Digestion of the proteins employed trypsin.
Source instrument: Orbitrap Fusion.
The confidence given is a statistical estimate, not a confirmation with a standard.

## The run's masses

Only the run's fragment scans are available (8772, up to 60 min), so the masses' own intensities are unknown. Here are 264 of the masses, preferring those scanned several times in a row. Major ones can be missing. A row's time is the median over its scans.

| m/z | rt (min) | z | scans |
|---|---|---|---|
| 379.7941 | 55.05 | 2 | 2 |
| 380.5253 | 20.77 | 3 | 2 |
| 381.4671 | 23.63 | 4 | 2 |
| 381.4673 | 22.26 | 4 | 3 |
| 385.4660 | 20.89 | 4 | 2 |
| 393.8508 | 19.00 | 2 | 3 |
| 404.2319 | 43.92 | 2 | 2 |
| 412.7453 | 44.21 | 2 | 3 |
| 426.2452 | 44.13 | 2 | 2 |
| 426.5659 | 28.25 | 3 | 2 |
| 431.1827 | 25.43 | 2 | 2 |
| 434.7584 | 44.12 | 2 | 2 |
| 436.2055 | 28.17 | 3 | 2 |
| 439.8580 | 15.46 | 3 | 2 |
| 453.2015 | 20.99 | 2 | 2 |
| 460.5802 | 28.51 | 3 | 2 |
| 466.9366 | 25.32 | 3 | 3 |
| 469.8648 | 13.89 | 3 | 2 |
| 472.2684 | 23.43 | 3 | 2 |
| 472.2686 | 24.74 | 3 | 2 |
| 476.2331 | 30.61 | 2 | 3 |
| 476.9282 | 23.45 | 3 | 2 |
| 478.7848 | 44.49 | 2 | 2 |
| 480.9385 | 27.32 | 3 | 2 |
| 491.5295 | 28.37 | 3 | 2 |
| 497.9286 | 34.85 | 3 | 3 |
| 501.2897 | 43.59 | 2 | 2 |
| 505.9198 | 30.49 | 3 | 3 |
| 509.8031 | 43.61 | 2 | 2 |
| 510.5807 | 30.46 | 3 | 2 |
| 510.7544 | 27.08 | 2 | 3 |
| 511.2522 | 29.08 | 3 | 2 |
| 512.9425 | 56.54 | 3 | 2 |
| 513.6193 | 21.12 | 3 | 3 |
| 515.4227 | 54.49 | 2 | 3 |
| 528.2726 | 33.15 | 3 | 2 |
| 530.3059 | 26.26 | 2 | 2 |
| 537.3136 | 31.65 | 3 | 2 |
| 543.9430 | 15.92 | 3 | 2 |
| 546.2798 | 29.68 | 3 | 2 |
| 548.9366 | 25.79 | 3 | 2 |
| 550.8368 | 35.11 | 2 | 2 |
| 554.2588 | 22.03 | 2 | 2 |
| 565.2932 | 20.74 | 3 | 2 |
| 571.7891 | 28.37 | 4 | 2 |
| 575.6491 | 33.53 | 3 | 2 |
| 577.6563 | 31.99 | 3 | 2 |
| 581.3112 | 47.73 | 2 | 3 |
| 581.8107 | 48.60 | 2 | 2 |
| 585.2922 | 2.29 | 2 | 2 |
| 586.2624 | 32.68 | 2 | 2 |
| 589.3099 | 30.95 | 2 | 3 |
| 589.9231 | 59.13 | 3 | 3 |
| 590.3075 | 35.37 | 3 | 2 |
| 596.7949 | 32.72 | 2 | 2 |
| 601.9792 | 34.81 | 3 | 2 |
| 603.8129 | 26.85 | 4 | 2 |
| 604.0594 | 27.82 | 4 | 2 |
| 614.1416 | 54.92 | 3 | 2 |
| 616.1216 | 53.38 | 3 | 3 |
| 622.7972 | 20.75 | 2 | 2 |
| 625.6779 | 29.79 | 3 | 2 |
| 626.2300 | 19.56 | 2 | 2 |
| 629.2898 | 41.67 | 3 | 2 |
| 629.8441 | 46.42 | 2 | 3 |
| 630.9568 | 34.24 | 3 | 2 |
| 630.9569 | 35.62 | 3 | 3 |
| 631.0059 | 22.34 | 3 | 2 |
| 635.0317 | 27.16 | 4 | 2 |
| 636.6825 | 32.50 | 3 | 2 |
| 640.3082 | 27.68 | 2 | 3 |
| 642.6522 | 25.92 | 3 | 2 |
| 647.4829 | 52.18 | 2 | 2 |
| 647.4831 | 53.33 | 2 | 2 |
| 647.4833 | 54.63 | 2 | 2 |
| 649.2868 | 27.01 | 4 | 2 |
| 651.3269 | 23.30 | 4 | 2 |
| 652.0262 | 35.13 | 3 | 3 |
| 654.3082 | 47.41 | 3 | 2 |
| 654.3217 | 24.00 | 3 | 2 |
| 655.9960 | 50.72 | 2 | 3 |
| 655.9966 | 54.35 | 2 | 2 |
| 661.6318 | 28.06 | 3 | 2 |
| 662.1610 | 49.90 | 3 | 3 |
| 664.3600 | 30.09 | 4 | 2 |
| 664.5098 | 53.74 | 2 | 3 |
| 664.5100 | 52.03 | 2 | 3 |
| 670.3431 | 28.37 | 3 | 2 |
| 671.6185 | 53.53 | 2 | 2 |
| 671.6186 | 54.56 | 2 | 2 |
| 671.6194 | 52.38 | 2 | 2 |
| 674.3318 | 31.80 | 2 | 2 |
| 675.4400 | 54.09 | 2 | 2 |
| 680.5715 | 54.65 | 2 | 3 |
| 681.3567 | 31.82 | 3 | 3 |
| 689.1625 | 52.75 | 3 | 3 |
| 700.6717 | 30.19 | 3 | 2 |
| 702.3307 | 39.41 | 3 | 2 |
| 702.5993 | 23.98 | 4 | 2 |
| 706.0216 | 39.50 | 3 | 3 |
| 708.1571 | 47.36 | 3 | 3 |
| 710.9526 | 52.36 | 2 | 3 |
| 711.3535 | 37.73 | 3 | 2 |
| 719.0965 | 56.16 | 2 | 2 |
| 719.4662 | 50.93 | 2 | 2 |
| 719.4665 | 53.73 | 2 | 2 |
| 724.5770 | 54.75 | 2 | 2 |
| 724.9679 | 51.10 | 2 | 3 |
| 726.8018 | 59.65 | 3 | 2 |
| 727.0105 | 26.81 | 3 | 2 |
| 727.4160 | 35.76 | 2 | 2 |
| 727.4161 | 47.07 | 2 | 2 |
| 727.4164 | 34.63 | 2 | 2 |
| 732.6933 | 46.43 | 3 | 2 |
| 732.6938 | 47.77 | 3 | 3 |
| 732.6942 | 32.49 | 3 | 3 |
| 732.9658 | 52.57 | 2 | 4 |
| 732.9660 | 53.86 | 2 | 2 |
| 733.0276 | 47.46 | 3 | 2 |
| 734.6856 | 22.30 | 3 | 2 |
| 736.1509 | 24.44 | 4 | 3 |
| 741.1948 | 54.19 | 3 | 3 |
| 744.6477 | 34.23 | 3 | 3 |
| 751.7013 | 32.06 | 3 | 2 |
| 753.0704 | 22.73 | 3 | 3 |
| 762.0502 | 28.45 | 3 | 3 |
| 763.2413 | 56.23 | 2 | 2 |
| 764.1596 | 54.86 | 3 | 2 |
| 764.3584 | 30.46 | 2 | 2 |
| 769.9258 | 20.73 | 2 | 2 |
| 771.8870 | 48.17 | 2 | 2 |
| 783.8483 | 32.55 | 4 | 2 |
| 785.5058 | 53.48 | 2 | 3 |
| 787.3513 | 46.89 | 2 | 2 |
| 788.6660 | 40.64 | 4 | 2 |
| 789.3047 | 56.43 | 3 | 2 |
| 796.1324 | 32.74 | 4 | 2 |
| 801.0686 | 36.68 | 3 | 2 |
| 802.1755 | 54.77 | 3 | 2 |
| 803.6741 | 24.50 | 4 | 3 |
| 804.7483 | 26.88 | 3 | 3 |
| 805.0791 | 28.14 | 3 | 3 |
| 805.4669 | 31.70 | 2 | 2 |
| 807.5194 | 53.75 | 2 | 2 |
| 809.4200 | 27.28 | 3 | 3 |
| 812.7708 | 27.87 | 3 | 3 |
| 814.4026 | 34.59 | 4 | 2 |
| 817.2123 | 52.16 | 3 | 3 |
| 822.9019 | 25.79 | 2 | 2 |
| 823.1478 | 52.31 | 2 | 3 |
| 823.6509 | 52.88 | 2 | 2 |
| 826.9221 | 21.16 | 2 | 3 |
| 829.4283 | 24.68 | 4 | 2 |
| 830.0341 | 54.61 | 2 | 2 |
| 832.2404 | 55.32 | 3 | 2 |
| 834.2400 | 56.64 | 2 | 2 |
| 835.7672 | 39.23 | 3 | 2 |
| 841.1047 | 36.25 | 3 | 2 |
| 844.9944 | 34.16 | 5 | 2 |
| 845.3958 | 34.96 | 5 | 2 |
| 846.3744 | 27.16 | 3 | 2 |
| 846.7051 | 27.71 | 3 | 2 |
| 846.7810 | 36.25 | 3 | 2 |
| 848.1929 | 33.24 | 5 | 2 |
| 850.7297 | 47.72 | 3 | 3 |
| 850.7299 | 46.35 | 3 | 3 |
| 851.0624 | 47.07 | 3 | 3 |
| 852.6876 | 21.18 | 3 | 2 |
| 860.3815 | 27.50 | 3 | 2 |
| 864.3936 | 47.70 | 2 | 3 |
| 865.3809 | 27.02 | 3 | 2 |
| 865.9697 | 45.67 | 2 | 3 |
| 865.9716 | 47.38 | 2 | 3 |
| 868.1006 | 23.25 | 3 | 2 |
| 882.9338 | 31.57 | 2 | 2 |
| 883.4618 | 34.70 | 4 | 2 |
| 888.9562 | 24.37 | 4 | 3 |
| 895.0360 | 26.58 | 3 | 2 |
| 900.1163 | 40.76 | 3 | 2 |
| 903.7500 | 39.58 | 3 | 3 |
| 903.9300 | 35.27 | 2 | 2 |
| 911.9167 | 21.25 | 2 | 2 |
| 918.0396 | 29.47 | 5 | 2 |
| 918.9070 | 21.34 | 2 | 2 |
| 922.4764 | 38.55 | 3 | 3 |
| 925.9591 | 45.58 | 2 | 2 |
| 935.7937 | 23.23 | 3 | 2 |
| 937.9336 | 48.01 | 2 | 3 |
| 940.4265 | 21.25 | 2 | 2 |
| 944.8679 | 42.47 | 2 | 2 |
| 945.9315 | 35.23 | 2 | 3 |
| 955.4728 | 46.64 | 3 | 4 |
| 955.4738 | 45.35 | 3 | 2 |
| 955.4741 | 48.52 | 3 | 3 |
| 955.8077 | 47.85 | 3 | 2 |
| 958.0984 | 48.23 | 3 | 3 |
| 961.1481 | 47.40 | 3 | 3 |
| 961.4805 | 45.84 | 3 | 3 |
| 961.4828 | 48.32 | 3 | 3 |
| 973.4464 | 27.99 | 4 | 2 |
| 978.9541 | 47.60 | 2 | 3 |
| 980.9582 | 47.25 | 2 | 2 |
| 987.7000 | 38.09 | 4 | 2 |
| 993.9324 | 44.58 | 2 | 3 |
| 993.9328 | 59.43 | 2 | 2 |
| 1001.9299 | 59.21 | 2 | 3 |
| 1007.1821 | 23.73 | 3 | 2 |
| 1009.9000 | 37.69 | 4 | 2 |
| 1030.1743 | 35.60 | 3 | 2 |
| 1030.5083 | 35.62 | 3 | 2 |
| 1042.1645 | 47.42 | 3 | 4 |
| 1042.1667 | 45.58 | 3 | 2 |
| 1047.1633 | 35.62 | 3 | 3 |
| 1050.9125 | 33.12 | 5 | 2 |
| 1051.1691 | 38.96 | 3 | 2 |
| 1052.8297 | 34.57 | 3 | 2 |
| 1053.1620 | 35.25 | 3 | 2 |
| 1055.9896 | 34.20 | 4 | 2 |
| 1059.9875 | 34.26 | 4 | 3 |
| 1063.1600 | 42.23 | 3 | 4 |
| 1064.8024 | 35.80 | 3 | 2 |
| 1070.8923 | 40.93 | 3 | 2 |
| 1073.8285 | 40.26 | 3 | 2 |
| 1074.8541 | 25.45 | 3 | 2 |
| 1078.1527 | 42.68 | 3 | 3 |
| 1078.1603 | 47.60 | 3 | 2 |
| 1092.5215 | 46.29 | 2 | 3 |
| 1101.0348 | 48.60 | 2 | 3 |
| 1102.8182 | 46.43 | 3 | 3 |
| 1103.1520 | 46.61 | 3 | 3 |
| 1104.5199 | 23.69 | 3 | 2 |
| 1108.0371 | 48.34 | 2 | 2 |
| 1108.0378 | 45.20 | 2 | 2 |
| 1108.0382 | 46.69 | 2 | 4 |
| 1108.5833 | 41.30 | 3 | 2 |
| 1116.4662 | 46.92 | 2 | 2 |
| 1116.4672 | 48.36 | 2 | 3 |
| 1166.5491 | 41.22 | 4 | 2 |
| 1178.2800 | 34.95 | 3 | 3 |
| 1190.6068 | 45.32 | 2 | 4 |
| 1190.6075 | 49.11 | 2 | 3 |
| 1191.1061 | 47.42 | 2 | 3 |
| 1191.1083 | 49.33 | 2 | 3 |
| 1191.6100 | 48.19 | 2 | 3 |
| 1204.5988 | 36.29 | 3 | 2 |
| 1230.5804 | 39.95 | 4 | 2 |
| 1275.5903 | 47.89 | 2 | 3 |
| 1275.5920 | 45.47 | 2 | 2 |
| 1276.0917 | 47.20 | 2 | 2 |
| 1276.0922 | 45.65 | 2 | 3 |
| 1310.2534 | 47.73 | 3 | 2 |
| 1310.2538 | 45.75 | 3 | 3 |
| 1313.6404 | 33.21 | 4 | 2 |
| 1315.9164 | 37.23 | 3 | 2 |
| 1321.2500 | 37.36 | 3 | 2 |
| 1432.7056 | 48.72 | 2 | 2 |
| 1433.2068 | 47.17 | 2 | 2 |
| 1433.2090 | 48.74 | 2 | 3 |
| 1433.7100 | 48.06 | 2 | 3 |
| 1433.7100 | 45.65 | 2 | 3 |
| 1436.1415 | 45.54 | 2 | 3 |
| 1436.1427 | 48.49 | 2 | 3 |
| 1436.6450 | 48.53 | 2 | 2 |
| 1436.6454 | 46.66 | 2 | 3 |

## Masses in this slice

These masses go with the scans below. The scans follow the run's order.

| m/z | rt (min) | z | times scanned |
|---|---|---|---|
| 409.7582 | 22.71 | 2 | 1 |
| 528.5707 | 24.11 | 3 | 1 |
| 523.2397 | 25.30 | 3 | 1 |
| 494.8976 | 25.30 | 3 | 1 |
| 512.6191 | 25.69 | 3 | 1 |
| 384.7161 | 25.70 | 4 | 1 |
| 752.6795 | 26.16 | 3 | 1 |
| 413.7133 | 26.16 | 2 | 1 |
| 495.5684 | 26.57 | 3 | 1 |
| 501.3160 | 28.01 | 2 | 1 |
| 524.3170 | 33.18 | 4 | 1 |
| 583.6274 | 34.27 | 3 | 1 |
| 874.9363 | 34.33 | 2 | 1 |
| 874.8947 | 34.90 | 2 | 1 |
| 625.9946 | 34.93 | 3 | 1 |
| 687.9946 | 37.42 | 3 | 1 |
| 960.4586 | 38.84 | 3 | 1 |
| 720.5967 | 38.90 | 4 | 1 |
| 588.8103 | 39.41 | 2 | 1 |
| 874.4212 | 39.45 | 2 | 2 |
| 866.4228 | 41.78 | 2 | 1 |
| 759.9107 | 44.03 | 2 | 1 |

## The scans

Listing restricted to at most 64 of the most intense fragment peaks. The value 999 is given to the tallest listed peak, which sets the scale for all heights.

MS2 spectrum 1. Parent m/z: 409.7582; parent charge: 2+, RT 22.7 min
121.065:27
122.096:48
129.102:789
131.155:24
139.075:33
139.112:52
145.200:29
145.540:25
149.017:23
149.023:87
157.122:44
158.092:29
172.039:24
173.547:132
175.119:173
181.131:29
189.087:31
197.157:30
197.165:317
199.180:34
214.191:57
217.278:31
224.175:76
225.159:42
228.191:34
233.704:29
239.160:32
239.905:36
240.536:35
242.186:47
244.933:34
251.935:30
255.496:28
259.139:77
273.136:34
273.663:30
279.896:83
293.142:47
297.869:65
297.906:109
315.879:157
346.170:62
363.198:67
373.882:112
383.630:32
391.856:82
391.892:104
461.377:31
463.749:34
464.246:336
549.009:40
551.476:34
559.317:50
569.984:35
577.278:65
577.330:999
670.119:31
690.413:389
Ions assigned:
577.330  y5
690.413  y6
464.246  y4
175.119  y1
259.139  y2-NH3
224.175  b2-H2O
363.198  y3
346.170  y3-NH3
214.191  a2
559.317  y5-H2O
242.186  b2
225.159  b2-NH3
189.087  internal TS
158.092  y1-NH3
Call: KIITSTR
ID confidence: firm, 99%

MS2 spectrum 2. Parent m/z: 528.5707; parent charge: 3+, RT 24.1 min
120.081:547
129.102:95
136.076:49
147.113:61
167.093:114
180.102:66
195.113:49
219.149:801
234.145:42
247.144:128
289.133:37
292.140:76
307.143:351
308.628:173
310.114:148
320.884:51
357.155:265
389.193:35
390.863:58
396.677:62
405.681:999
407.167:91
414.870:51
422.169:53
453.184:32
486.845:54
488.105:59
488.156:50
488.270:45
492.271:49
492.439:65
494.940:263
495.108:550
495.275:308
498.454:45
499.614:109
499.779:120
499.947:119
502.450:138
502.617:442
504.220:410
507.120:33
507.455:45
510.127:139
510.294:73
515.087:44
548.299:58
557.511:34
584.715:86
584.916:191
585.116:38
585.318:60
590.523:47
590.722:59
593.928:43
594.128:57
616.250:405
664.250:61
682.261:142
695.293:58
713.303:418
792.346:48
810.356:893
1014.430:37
Ions assigned:
129.102  y1-H2O
147.113  y1
136.076  imm. Y
234.145  y2
1014.430  y10
Call: LM(ox)ATHGDSADATYSK
ID confidence: tentative, 60%

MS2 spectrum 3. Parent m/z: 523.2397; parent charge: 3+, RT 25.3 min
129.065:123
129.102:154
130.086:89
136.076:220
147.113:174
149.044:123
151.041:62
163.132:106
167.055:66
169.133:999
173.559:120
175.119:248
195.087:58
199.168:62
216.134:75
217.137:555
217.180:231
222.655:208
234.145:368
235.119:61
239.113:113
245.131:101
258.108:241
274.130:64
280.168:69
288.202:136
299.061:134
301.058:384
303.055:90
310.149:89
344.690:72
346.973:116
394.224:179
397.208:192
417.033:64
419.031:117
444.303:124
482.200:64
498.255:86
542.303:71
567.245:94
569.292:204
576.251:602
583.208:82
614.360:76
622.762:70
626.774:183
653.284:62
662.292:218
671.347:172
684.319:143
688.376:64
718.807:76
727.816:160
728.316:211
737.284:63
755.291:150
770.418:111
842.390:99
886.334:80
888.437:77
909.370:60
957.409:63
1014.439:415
Ions assigned:
576.251  y11(2+)
217.137  a2
1014.439  y10
234.145  y2
258.108  internal ADA
136.076  imm. Y
662.292  y13(2+)
728.316  y14(2+) iso1
569.292  y5
397.208  y3
626.774  y12(2+)
147.113  y1
727.816  y14(2+)
129.102  y1-H2O
684.319  y6
239.113  internal TH
245.131  b2
842.390  y8
567.245  y11-H2O(2+)
130.086  y1-NH3
310.149  internal ATH
498.255  y4
718.807  y14-H2O(2+)
216.134  y2-H2O
957.409  y9
653.284  y13-H2O(2+)
195.087  internal HG
Call: LMATHGDSADATYSK
ID confidence: firm, 99%

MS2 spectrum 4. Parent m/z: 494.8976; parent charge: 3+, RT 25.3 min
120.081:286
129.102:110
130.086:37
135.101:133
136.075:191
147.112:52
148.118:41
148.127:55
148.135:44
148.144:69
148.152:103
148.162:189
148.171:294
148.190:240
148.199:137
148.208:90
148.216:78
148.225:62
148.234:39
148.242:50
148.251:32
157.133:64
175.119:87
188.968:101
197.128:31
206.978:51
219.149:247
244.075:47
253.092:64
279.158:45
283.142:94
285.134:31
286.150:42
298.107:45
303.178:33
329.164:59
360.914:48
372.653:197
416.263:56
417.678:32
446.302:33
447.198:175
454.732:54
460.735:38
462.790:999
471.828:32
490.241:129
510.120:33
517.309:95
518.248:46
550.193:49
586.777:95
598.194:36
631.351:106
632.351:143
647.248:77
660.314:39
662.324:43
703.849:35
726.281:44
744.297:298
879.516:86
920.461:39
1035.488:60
Ions assigned:
120.081  imm. F
136.075  imm. Y
586.777  y9(2+)
517.309  y4
283.142  a2
175.119  y1
1035.488  y8
416.263  y3
518.248  y8(2+)
286.150  y2-NH3
660.314  y10(2+)
920.461  y7
460.735  y7(2+)
303.178  y2
Call: YFHDC(cam)KDTLQR
ID confidence: firm, 99%

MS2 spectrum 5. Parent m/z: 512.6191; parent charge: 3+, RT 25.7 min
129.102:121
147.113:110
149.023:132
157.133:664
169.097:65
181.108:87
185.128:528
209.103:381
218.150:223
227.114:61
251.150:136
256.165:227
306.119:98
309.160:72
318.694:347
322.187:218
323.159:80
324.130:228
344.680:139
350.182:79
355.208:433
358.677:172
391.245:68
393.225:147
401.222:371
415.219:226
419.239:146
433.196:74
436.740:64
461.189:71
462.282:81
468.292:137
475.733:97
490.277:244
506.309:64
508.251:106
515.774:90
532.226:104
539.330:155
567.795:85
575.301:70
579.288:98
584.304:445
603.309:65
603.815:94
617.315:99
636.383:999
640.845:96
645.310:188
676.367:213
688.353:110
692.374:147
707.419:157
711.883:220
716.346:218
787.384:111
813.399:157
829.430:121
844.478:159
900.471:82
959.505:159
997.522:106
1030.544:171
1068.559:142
Ions assigned:
636.383  y6
157.133  a2
185.128  b2
584.304  y11(2+)
355.208  y3
209.103  internal HA
318.694  y6(2+)
490.277  internal PAIHA
324.130  internal HAD
256.165  b3
415.219  b8(2+)
218.150  y2
711.883  y14(2+)
322.187  internal AIH
676.367  y13(2+)
1030.544  y10
959.505  y9
844.478  y8
707.419  y7
539.330  y5
692.374  b7
393.225  internal AAIH
419.239  internal PAIH
1068.559  b11
468.292  y4
251.150  internal IH
829.430  b8
129.102  y1-H2O
147.113  y1
997.522  b10
640.845  y12(2+)
515.774  y10(2+)
181.108  internal HA-CO
900.471  b9
461.189  internal HADH
575.301  y11-H2O(2+)
169.097  internal AP
506.309  b5
Call: LAAIHADHAPAIHAK
ID confidence: firm, 99%

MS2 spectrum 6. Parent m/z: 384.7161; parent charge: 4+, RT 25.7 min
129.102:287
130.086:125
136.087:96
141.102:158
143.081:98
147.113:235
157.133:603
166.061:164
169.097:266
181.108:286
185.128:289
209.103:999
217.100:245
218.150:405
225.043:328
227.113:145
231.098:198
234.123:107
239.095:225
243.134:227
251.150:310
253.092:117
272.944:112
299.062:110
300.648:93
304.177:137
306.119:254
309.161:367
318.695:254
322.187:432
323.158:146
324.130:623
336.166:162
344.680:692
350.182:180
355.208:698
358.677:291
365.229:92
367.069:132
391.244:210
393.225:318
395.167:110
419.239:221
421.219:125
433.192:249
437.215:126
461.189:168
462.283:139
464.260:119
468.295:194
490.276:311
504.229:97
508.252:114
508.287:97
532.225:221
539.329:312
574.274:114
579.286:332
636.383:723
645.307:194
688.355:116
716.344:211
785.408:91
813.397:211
Same neutral mass as scan 5, in a different charge state and at about the same time. Shared peaks include scan 5's b2, y1, y2, y3, y4, y5, y6 and y6(2+).
Ions assigned:
636.383  y6
355.208  y3
324.130  internal HAD
157.133  a2
322.187  internal AIH
218.150  y2
393.225  internal AAIH
539.329  y5
490.276  internal PAIHA
185.128  b2
129.102  y1-H2O
318.695  y6(2+)
147.113  y1
419.239  internal PAIH
468.295  y4
461.189  internal HADH
437.215  internal IHAD
130.086  y1-NH3
395.167  internal ADHA
Call: LAAIHADHAPAIHAK
ID confidence: firm, 99%

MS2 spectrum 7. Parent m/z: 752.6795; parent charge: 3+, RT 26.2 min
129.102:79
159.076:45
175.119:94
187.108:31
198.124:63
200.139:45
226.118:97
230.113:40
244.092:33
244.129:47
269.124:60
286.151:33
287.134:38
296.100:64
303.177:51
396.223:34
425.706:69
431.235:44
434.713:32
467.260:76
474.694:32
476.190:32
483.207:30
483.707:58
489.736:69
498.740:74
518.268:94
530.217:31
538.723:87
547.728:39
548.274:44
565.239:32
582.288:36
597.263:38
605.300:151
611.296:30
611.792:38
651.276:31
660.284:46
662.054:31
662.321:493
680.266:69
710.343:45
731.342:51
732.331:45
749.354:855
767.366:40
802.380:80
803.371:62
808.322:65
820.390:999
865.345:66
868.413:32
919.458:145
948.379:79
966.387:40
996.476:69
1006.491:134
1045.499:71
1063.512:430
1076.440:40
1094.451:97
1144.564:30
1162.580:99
Ions assigned:
820.390  y8
749.354  y7
662.321  y6
1063.512  y11
605.300  y5
919.458  y9
1006.491  y10
1162.580  y12
226.118  internal VGS-H2O
1094.451  b10
518.268  y4
175.119  y1
538.723  b10-H2O(2+)
802.380  y8-H2O
948.379  b9-H2O
467.260  b5-H3PO4
498.740  b10-H3PO4(2+)
1045.499  y11-H2O
680.266  b6
996.476  b10-H3PO4
865.345  b8
808.322  b7
296.100  b2
198.124  b2-H3PO4
803.371  y8-NH3
269.124  internal QGT-H2O
303.177  y2
731.342  y7-H2O
244.129  internal VGS
660.284  b13-H2O(2+)
732.331  y7-NH3
710.343  b7-H3PO4
159.076  internal GT
548.274  b11-H3PO4(2+)
431.235  y3
1076.440  b10-H2O
767.366  b8-H3PO4
966.387  b9
230.113  internal TQ
547.728  b10(2+)
597.263  b11(2+)
287.134  internal QGT
582.288  b6-H3PO4
396.223  b4-H3PO4
286.151  y2-NH3
244.092  internal DQ
868.413  b9-H3PO4
474.694  b9-H2O(2+)
565.239  b5
434.713  b9-H3PO4(2+)
476.190  b4-H2O
187.108  internal SV
1144.564  y12-H2O
Call: KS(ph)PTADQGTQVGSVASGSSQQR
ID confidence: firm, 99%

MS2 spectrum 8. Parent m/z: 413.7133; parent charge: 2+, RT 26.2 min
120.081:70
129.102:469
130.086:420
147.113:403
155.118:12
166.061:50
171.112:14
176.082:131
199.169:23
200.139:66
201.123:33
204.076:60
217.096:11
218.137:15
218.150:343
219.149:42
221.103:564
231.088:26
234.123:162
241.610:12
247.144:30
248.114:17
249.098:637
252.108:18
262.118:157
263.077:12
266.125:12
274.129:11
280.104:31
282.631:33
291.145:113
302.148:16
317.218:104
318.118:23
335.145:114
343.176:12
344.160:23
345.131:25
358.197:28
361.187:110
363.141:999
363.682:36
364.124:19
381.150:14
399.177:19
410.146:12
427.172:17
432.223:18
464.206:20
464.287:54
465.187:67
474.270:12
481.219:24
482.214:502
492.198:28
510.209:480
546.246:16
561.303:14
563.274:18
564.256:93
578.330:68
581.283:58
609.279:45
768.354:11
Ions assigned:
363.141  b3
249.098  b2
221.103  a2
482.214  a4
510.209  b4
129.102  y1-H2O
130.086  y1-NH3
147.113  y1
218.150  y2
234.123  internal NF-CO
262.118  internal NF
335.145  a3
361.187  internal NFV
317.218  y3
120.081  imm. F
578.330  y5
200.139  y2-H2O
581.283  a5
464.287  y4
609.279  b5
219.149  internal FV-CO
201.123  y2-NH3
247.144  internal FV
358.197  y6(2+)
492.198  b4-H2O
231.088  b2-H2O
345.131  b3-H2O
399.177  internal HNF
432.223  internal NFVA
252.108  internal HN
171.112  internal VA
561.303  y5-NH3
Call: (pyro)-QHNFVAK
ID confidence: firm, 99%

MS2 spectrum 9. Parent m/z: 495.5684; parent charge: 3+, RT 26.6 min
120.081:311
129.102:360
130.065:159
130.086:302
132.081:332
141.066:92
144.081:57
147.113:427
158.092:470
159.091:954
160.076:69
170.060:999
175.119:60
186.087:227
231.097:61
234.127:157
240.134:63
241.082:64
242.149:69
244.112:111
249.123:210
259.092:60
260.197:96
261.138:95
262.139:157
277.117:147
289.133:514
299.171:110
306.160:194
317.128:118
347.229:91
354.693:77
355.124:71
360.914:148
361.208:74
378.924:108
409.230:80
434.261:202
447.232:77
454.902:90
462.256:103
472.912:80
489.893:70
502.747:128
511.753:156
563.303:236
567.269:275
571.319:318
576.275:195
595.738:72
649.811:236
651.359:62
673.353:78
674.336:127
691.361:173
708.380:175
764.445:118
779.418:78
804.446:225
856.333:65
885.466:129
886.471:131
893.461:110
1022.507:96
Ions assigned:
159.091  imm. W
158.092  internal NA-CO
147.113  y1
129.102  y1-H2O
571.319  y5
120.081  imm. F
130.086  y1-NH3
567.269  y10-H2O(2+)
649.811  y11(2+)
186.087  internal NA
249.123  internal FE-CO
434.261  y4
576.275  y10(2+)
306.160  a2
708.380  y6
511.753  y9(2+)
277.117  internal FE
502.747  y9-H2O(2+)
893.461  y8
1022.507  y9
260.197  y2
347.229  y3
779.418  y7
354.693  y6(2+)
447.232  y8(2+)
489.893  parent-NH3(3+)
241.082  internal EE-H2O
231.097  internal EE-CO
259.092  internal EE
Call: WFEENAHHSSIK
ID confidence: firm, 99%

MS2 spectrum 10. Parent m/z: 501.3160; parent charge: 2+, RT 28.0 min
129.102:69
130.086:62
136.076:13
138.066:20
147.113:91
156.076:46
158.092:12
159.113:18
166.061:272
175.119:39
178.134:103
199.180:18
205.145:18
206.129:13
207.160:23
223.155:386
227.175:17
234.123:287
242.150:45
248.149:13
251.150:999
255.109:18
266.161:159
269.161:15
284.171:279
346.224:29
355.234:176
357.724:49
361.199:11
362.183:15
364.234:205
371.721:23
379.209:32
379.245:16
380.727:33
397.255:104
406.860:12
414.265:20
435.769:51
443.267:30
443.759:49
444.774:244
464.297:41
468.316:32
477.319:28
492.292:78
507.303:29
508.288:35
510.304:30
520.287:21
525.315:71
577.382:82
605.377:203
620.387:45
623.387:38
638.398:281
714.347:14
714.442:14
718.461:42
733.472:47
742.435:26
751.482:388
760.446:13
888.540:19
Ions assigned:
251.150  b2
751.482  y6
223.155  a2
638.398  y5
284.171  y2
444.774  y7(2+)
364.234  b3
605.377  b5
355.234  internal IIQ
266.161  y2-H2O
397.255  y3
147.113  y1
577.382  a5
492.292  internal HIIQ
525.315  y4
129.102  y1-H2O
130.086  y1-NH3
242.150  internal IQ
718.461  b6
508.288  y4-NH3
379.209  internal QLH
468.316  internal IIQL
346.224  b3-H2O
507.303  y4-H2O
477.319  b4
888.540  y7
199.180  internal II-CO
227.175  internal II
379.245  y3-H2O
Call: LHIIQLHK
ID confidence: firm, 99%

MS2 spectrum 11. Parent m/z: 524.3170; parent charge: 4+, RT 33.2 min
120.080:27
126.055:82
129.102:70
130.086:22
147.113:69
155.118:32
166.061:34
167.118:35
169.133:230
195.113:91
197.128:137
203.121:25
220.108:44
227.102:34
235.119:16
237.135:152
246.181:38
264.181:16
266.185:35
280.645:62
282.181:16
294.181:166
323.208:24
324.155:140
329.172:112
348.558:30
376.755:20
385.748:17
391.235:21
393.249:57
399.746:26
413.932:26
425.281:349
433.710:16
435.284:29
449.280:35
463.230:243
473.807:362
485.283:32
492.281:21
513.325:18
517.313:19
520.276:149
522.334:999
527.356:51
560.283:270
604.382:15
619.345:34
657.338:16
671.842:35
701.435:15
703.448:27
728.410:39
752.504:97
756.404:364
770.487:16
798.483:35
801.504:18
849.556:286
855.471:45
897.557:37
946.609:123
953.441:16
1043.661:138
Ions assigned:
522.334  y10(2+)
756.404  b7
473.807  y9(2+)
425.281  y8(2+)
849.556  y8
560.283  b5
463.230  b4
169.133  internal PV-CO
294.181  internal PPV
237.135  b2
520.276  internal PEPPV
324.155  internal PEP
1043.661  y10
197.128  internal PV
946.609  y9
329.172  b6(2+)
752.504  y7
195.113  internal PP
129.102  y1-H2O
147.113  y1
280.645  b5(2+)
393.249  internal PPVV
527.356  y5
855.471  b8
728.410  a7
246.181  y2
167.118  internal PP-CO
227.102  internal PE
619.345  internal PEPPVV
348.558  y10(3+)
413.932  y12(3+)
323.208  internal PPK
130.086  y1-NH3
391.235  internal PVPP
376.755  y7(2+)
517.313  internal PPPPK
282.181  internal PAI
657.338  b6
235.119  internal HP
264.181  y5(2+)
604.382  internal PPKPAI
Call: VHPEPPVVPVPPPPKPAIVK
ID confidence: firm, 99%

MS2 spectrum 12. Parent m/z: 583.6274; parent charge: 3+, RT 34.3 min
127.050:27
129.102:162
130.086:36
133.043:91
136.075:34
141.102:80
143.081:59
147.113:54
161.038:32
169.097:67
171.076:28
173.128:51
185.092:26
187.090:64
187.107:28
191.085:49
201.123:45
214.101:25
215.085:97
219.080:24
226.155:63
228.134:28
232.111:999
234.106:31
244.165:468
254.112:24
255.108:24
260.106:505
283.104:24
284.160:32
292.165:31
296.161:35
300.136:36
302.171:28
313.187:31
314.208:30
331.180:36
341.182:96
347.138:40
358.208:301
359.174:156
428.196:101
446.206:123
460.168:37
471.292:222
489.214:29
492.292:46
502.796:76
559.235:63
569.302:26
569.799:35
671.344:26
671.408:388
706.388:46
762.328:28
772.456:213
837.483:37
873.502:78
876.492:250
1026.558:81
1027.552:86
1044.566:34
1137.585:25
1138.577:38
Ions assigned:
232.111  a2
260.106  b2
244.165  y2
671.408  y6
358.208  y3
471.292  y4
772.456  y7
129.102  y1-H2O
359.174  b3
446.206  b4
428.196  b4-H2O
341.182  y3-NH3
133.043  a1
1027.552  y10-H2O iso1
1026.558  y10-H2O
873.502  y8
169.097  internal VS-H2O
226.155  y2-H2O
559.235  b5-H2O
147.113  y1
173.128  internal SI-CO
191.085  internal SM-CO
201.123  internal SI
347.138  internal SMQ
331.180  a3
130.086  y1-NH3
1044.566  y10
284.160  internal TSI-H2O
314.208  internal SII
187.107  internal VS
762.328  b7
228.134  internal IN
302.171  internal TSI
219.080  internal SM
Call: C(cam)VVSMQGNTTSIINPK
ID confidence: firm, 99%

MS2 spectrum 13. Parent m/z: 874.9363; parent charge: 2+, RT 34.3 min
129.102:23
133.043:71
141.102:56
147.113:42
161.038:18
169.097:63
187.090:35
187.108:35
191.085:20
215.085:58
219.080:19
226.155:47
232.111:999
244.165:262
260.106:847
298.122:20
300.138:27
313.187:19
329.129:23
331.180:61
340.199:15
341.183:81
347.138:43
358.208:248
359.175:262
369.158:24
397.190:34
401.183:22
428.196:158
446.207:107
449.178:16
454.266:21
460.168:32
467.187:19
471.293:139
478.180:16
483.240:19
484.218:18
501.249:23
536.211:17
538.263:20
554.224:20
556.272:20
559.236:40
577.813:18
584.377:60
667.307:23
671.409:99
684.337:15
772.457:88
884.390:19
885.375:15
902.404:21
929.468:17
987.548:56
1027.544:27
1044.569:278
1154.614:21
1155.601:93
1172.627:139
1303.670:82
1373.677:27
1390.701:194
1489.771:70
The same neutral mass as scan 12, at another charge and at about the same time. The peaks in common include that scan's b4, y1, y2, y3, y4, y6, y7 and y10.
Ions assigned:
232.111  a2
260.106  b2
1044.569  y10
244.165  y2
359.175  b3
358.208  y3
1390.701  y13
428.196  b4-H2O
1172.627  y11
471.293  y4
446.207  b4
671.409  y6
1155.601  y11-NH3
772.457  y7
1303.670  y12
341.183  y3-NH3
133.043  a1
1489.771  y14
169.097  internal VS-H2O
331.180  a3
584.377  y5
987.548  y9
226.155  y2-H2O
347.138  internal SMQ
147.113  y1
559.236  b5-H2O
187.108  internal VS
1027.544  y10-NH3
329.129  internal SMQ-H2O
129.102  y1-H2O
454.266  y4-NH3
1154.614  y11-H2O
191.085  internal SM-CO
219.080  internal SM
577.813  y11-H2O(2+)
340.199  y3-H2O
Call: C(cam)VVSMQGNTTSIINPK
ID confidence: firm, 99%

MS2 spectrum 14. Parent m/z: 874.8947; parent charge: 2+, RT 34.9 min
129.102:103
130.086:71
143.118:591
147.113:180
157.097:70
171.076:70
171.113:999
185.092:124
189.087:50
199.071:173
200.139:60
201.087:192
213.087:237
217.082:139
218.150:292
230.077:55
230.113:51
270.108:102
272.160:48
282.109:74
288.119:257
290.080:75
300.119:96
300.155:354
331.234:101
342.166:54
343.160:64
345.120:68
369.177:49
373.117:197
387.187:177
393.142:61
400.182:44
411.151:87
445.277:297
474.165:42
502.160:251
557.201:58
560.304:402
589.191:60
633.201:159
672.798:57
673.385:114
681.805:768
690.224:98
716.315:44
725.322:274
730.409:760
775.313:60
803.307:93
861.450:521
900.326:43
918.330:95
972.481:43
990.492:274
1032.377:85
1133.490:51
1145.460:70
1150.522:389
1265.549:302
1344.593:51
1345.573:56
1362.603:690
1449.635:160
Ions assigned:
171.113  b2
681.805  y12(2+)
730.409  y7
1362.603  y12
143.118  a2
861.450  y8
560.304  y5
1150.522  y10
300.155  b3
1265.549  y11
445.277  y4
218.150  y2
725.322  y13(2+)
990.492  y9
288.119  internal AES
502.160  internal PDC(cam)E
213.087  internal PD
373.117  internal PDC(cam)
201.087  internal AE
147.113  y1
387.187  b4
199.071  internal ES-H2O
1449.635  y13
633.201  internal PDC(cam)EM
217.082  internal ES
185.092  internal SP
673.385  y6
129.102  y1-H2O
270.108  internal AES-H2O
331.234  y3
690.224  internal PDC(cam)EMG
300.119  internal SPD
290.080  internal C(cam)E
282.109  internal SPD-H2O
130.086  y1-NH3
157.097  internal SP-CO
343.160  internal IDN
200.139  y2-H2O
672.798  y12-H2O(2+)
1345.573  y12-NH3
230.077  internal DN
1344.593  y12-H2O
1133.490  y10-NH3
189.087  internal ES-CO
369.177  b4-H2O
272.160  a3
716.315  y13-H2O(2+)
400.182  internal GIDN
972.481  y9-H2O
Call: VAESPDC(cam)EMGIDNLAK
ID confidence: firm, 99%

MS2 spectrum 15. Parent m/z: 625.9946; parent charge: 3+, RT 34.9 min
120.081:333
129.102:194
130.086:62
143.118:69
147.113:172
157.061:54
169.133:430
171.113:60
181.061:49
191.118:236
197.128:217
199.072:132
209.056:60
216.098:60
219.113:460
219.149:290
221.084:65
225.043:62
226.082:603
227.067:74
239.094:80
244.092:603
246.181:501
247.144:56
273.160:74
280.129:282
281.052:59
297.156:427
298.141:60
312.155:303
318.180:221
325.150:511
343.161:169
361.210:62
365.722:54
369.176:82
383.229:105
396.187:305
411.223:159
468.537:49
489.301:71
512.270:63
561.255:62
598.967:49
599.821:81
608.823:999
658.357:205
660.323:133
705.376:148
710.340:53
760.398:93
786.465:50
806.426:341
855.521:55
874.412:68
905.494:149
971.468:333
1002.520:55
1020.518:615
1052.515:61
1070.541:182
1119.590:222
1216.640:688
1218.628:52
Ions assigned:
608.823  y11(2+)
1216.640  y11
1020.518  y9
226.082  b2-H2O
244.092  b2
325.150  b3-H2O
246.181  y2
219.113  internal AF
169.133  internal VP-CO
806.426  y7
971.468  b9
120.081  imm. F
396.187  b4-H2O
312.155  internal PVD
219.149  internal FV-CO
191.118  internal AF-CO
1119.590  y10
318.180  internal VAF
197.128  internal VP
658.357  y12(2+)
129.102  y1-H2O
1070.541  b10
147.113  y1
343.161  b3
411.223  internal VPVD
905.494  y8
705.376  y6
660.323  b6
599.821  y11-H2O(2+)
227.067  b2-NH3
489.301  y4
143.118  internal VA-CO
512.270  internal PVDVT
361.210  y3
130.086  y1-NH3
216.098  a2
171.113  internal VA
247.144  internal FV
1002.520  y9-H2O
Call: ENVAFVPVDVTSEKDVK
ID confidence: firm, 99%

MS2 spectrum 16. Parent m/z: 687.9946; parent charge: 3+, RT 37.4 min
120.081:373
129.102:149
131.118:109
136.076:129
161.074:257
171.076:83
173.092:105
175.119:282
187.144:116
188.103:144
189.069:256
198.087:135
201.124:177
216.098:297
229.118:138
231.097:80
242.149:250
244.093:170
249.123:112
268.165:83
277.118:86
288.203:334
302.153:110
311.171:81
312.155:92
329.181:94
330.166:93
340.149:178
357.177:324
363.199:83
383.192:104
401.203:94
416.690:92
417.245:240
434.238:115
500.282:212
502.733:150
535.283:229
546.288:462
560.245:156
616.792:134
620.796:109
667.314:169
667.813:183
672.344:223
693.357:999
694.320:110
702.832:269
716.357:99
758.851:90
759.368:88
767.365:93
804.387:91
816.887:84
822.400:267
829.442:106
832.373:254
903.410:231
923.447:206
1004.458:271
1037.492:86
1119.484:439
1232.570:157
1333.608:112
Ions assigned:
1119.484  y10
357.177  internal LQD
175.119  y1
1004.458  y9
702.832  y13(2+)
161.074  a2
189.069  b2
832.373  y7
903.410  y8
535.283  y5
672.344  y6
667.813  y12(2+) iso1
667.314  y12(2+)
1232.570  y11
560.245  y10(2+)
502.733  y9(2+)
616.792  y11(2+)
434.238  y4
1333.608  y12
694.320  y13-NH3(2+)
302.153  b3
401.203  internal DIAT
330.166  internal TLD
312.155  internal TLD-H2O
416.690  y7(2+)
759.368  y14(2+)
816.887  y15(2+)
363.199  y3
Call: GMLQDIATLDTAC(cam)HTATSR
ID confidence: firm, 99%
Another precursor seems to contribute: NTLKFDKDYDFEQANTEFEELR (4+, m/z 688.82): b2 216.098, y2 288.203, b3 329.181, y3 417.245, y4 546.288, y5 693.357, y6 822.400, y7 923.447, y8 1037.492

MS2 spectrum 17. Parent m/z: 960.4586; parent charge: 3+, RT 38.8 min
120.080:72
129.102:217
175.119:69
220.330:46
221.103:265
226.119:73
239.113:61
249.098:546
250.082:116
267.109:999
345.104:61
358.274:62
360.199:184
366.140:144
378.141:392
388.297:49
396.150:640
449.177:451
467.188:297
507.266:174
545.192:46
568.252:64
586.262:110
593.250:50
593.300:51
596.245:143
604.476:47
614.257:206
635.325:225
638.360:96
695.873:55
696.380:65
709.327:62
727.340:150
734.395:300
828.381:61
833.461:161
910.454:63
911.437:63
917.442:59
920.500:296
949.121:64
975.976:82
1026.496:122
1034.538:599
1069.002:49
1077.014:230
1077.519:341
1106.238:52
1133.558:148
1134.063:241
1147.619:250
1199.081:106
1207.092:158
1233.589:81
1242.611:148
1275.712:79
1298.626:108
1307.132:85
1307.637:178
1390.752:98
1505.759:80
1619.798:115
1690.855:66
Ions assigned:
267.109  b2
396.150  b3
1034.538  y9
249.098  b2-H2O
449.177  b4-H2O
378.141  b3-H2O
1077.519  y19(2+) iso1
734.395  y6
467.188  b4
920.500  y8
1147.619  y10
1134.063  y20(2+) iso1
1077.014  y19(2+)
635.325  y5
614.257  b5
360.199  y3
1307.637  y23(2+) iso1
507.266  y4
833.461  y7
1207.092  y21(2+)
727.340  b6
1133.558  y20(2+)
1242.611  y22(2+)
596.245  b5-H2O
1026.496  y18(2+)
1619.798  y14
586.262  b10-H2O(2+)
1298.626  y23-NH3(2+)
1390.752  y12
638.360  y11(2+)
1307.132  y23(2+)
975.976  y17(2+)
1505.759  y13
1275.712  y11
120.080  imm. F
175.119  y1
1690.855  y15
696.380  y12(2+) iso1
910.454  y16(2+)
709.327  b6-H2O
345.104  internal NDD
239.113  a2
828.381  b7
917.442  y24(3+)
695.873  y12(2+)
Call: EHEAFLTTMEANDDKINSVVQFANR
ID confidence: firm, 99%

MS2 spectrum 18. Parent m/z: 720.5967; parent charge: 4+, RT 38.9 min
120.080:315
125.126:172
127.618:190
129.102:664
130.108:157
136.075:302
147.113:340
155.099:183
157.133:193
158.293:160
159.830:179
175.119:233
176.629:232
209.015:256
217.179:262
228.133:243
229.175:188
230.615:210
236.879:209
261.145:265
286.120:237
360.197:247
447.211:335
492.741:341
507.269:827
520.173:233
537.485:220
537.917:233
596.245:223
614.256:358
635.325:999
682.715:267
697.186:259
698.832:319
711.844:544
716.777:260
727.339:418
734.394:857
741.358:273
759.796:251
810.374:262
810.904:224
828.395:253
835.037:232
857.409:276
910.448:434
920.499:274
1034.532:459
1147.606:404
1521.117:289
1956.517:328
The same neutral mass as scan 17, at another charge and at about the same time. The peaks in common include scan 17's y3, y4, y5, y6, y8, y9, y10 and y16(2+).
Ions assigned:
635.325  y5
734.394  y6
507.269  y4
1034.532  y9
910.448  y16(2+)
727.339  b6
1147.606  y10
614.256  b5
120.080  imm. F
920.499  y8
810.374  b7-H2O
828.395  b7
360.197  y3
228.133  internal IN
175.119  y1
596.245  b5-H2O
Call: EHEAFLTTMEANDDKINSVVQFANR
ID confidence: firm, 99%

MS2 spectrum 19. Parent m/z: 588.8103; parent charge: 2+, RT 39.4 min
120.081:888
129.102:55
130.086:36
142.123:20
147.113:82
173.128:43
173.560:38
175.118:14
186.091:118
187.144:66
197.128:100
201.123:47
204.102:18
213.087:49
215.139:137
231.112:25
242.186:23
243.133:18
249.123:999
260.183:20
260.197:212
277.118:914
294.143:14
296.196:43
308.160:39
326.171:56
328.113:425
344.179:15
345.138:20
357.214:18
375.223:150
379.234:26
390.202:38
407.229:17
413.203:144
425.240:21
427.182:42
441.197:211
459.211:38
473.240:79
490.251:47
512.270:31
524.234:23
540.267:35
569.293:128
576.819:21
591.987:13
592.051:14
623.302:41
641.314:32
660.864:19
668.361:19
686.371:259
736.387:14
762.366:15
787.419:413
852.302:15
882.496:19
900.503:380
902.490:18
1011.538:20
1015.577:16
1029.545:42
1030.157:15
Ions assigned:
249.123  a2
277.118  b2
120.081  imm. F
328.113  internal PDD
787.419  y7
900.503  y8
686.371  y6
260.197  y2
441.197  internal PDDL
375.223  y3
413.203  internal TVPD
215.139  internal IT
569.293  y5-H2O
197.128  internal VP
147.113  y1
473.240  b4-H2O
187.144  internal IT-CO
326.171  internal EIT-H2O
129.102  y1-H2O
213.087  internal PD
490.251  y4
201.123  internal TV
173.128  internal TV-CO
1029.545  y9
427.182  internal VPDD
390.202  b3
130.086  y1-NH3
242.186  y2-H2O
1011.538  y9-H2O
668.361  y6-H2O
882.496  y8-H2O
243.133  internal EI
357.214  y3-H2O
344.179  internal EIT
Call: FEITVPDDLK
ID confidence: firm, 99%

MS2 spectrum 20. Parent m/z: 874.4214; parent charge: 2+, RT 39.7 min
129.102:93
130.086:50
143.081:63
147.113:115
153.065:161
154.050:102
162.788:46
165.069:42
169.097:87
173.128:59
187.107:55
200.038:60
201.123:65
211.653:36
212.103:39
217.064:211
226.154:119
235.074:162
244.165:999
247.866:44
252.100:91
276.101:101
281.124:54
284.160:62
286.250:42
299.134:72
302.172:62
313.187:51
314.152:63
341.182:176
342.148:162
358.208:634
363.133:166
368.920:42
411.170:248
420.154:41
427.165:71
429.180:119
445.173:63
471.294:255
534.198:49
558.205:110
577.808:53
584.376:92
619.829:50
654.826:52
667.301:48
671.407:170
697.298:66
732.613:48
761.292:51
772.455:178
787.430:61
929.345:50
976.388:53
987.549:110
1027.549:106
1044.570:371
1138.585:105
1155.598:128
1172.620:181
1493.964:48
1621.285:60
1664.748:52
Relative to scan 13, this peptide measures about 1.03 Da lighter. The peaks in common include that scan's y3, y4, y5, y6, y7, y9, y10 and y11.
Ions assigned:
244.165  y2
358.208  y3
1044.570  y10
471.294  y4
411.170  b4-H2O
217.064  internal SM(ox)-H2O
1172.620  y11
772.455  y7
341.182  y3-NH3
671.407  y6
363.133  internal SM(ox)Q
235.074  internal SM(ox)
342.148  b3
1155.598  y11-NH3
226.154  y2-H2O
429.180  b4
147.113  y1
987.549  y9
558.205  b5-H2O
1027.549  y10-NH3
276.101  internal M(ox)Q
129.102  y1-H2O
584.376  y5
169.097  internal VS-H2O
697.298  b7-CH4SO
201.123  internal SI
314.152  a3
284.160  internal TSI-H2O
302.172  internal TSI
173.128  internal SI-CO
187.107  internal VS
976.388  b9
577.808  y11-H2O(2+)
761.292  b7
130.086  y1-NH3
420.154  internal SM(ox)QG
212.103  internal NP
Call: C(pyrocam)VVSM(ox)QGNTTSIINPK
ID confidence: fair, 70%

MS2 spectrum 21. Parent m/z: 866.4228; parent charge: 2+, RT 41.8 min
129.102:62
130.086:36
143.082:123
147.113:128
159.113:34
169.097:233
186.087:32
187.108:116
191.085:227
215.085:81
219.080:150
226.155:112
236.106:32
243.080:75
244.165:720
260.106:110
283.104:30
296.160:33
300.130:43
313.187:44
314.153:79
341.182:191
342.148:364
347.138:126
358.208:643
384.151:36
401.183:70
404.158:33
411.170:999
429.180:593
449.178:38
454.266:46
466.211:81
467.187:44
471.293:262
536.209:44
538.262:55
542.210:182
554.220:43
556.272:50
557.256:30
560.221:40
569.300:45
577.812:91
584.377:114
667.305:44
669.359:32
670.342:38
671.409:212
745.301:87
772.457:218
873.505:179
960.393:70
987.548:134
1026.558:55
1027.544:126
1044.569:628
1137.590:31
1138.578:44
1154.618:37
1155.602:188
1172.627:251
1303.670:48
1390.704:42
Compared with scan 13, the neutral mass is about 17.03 Da lighter. Shared peaks include scan 13's y5, y6, y7, y9, y10, y11, y12 and y13. Shifted by that mass: scan 13's b2 to 243.080, b3 to 342.148, b4 to 429.180.
Ions assigned:
411.170  b4-H2O
244.165  y2
358.208  y3
1044.569  y10
429.180  b4
342.148  b3
471.293  y4
1172.627  y11
169.097  internal VS-H2O
191.085  internal SM-CO
772.457  y7
671.409  y6
341.182  y3-NH3
1155.602  y11-NH3
542.210  b5-H2O
873.505  y8
219.080  internal SM
987.548  y9
147.113  y1
1027.544  y10-NH3
347.138  internal SMQ
187.108  internal VS
584.377  y5
226.155  y2-H2O
260.106  internal MQ
577.812  y11-H2O(2+)
745.301  b7
215.085  a2
314.153  a3
243.080  b2
960.393  b9
401.183  a4
129.102  y1-H2O
1026.558  y10-H2O
1303.670  y12
454.266  y4-NH3
300.130  internal QGN
1390.704  y13
560.221  b5
1154.618  y11-H2O
130.086  y1-NH3
159.113  internal VS-CO
404.158  internal SMQG
186.087  internal QG
Call: C(pyrocam)VVSMQGNTTSIINPK
ID confidence: fair, 75%

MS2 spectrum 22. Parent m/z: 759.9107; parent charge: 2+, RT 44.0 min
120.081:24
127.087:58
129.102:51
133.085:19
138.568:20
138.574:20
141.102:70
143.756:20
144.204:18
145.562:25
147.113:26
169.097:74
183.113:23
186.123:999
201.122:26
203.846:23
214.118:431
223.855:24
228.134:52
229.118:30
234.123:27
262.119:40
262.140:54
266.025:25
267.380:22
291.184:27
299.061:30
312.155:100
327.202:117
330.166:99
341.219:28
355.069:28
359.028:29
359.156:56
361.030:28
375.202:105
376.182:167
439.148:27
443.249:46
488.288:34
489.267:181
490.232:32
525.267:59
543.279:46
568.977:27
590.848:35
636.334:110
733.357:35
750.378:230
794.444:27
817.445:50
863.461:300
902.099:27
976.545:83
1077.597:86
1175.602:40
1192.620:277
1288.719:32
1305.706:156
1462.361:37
Ions assigned:
186.123  a2
214.118  b2
863.461  y7
1192.620  y10
750.378  y6
489.267  y4
376.182  y3
1305.706  y11
327.202  b3
636.334  y5
375.202  internal LNF
312.155  internal IDT-H2O
330.166  internal IDT
1077.597  y9
976.545  y8
525.267  b5-H2O
359.156  y3-NH3
262.140  y2
228.134  internal LN
129.102  y1-H2O
443.249  internal IDTI
543.279  b5
1175.602  y10-NH3
262.119  internal NF
733.357  y6-NH3
488.288  internal ILNF
490.232  internal FIND
229.118  internal ID
341.219  internal ILN
234.123  internal NF-CO
147.113  y1
201.122  internal ID-CO
120.081  imm. F
Call: NVIDTILNFINDK
ID confidence: firm, 99%

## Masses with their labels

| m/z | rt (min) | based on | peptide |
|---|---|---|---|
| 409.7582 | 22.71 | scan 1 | KIITSTR |
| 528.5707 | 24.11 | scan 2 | LM(ox)ATHGDSADATYSK (uncertain) |
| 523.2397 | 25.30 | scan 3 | LMATHGDSADATYSK |
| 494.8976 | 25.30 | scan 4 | YFHDC(cam)KDTLQR |
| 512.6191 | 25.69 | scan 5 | LAAIHADHAPAIHAK |
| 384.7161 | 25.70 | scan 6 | LAAIHADHAPAIHAK |
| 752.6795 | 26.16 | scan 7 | KS(ph)PTADQGTQVGSVASGSSQQR |
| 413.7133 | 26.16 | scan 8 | (pyro)-QHNFVAK |
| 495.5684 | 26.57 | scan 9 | WFEENAHHSSIK |
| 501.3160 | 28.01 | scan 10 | LHIIQLHK |
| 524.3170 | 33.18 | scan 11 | VHPEPPVVPVPPPPKPAIVK |
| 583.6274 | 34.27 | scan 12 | C(cam)VVSMQGNTTSIINPK |
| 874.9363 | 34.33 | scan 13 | C(cam)VVSMQGNTTSIINPK |
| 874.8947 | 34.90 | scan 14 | VAESPDC(cam)EMGIDNLAK |
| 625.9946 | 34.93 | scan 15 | ENVAFVPVDVTSEKDVK |
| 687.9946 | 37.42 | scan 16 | GMLQDIATLDTAC(cam)HTATSR |
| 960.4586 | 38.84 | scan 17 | EHEAFLTTMEANDDKINSVVQFANR |
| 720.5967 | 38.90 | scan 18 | EHEAFLTTMEANDDKINSVVQFANR |
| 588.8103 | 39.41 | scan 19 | FEITVPDDLK |
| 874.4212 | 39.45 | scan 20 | C(pyrocam)VVSM(ox)QGNTTSIINPK (uncertain) |
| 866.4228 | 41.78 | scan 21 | C(pyrocam)VVSMQGNTTSIINPK (uncertain) |
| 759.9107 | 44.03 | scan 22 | NVIDTILNFINDK |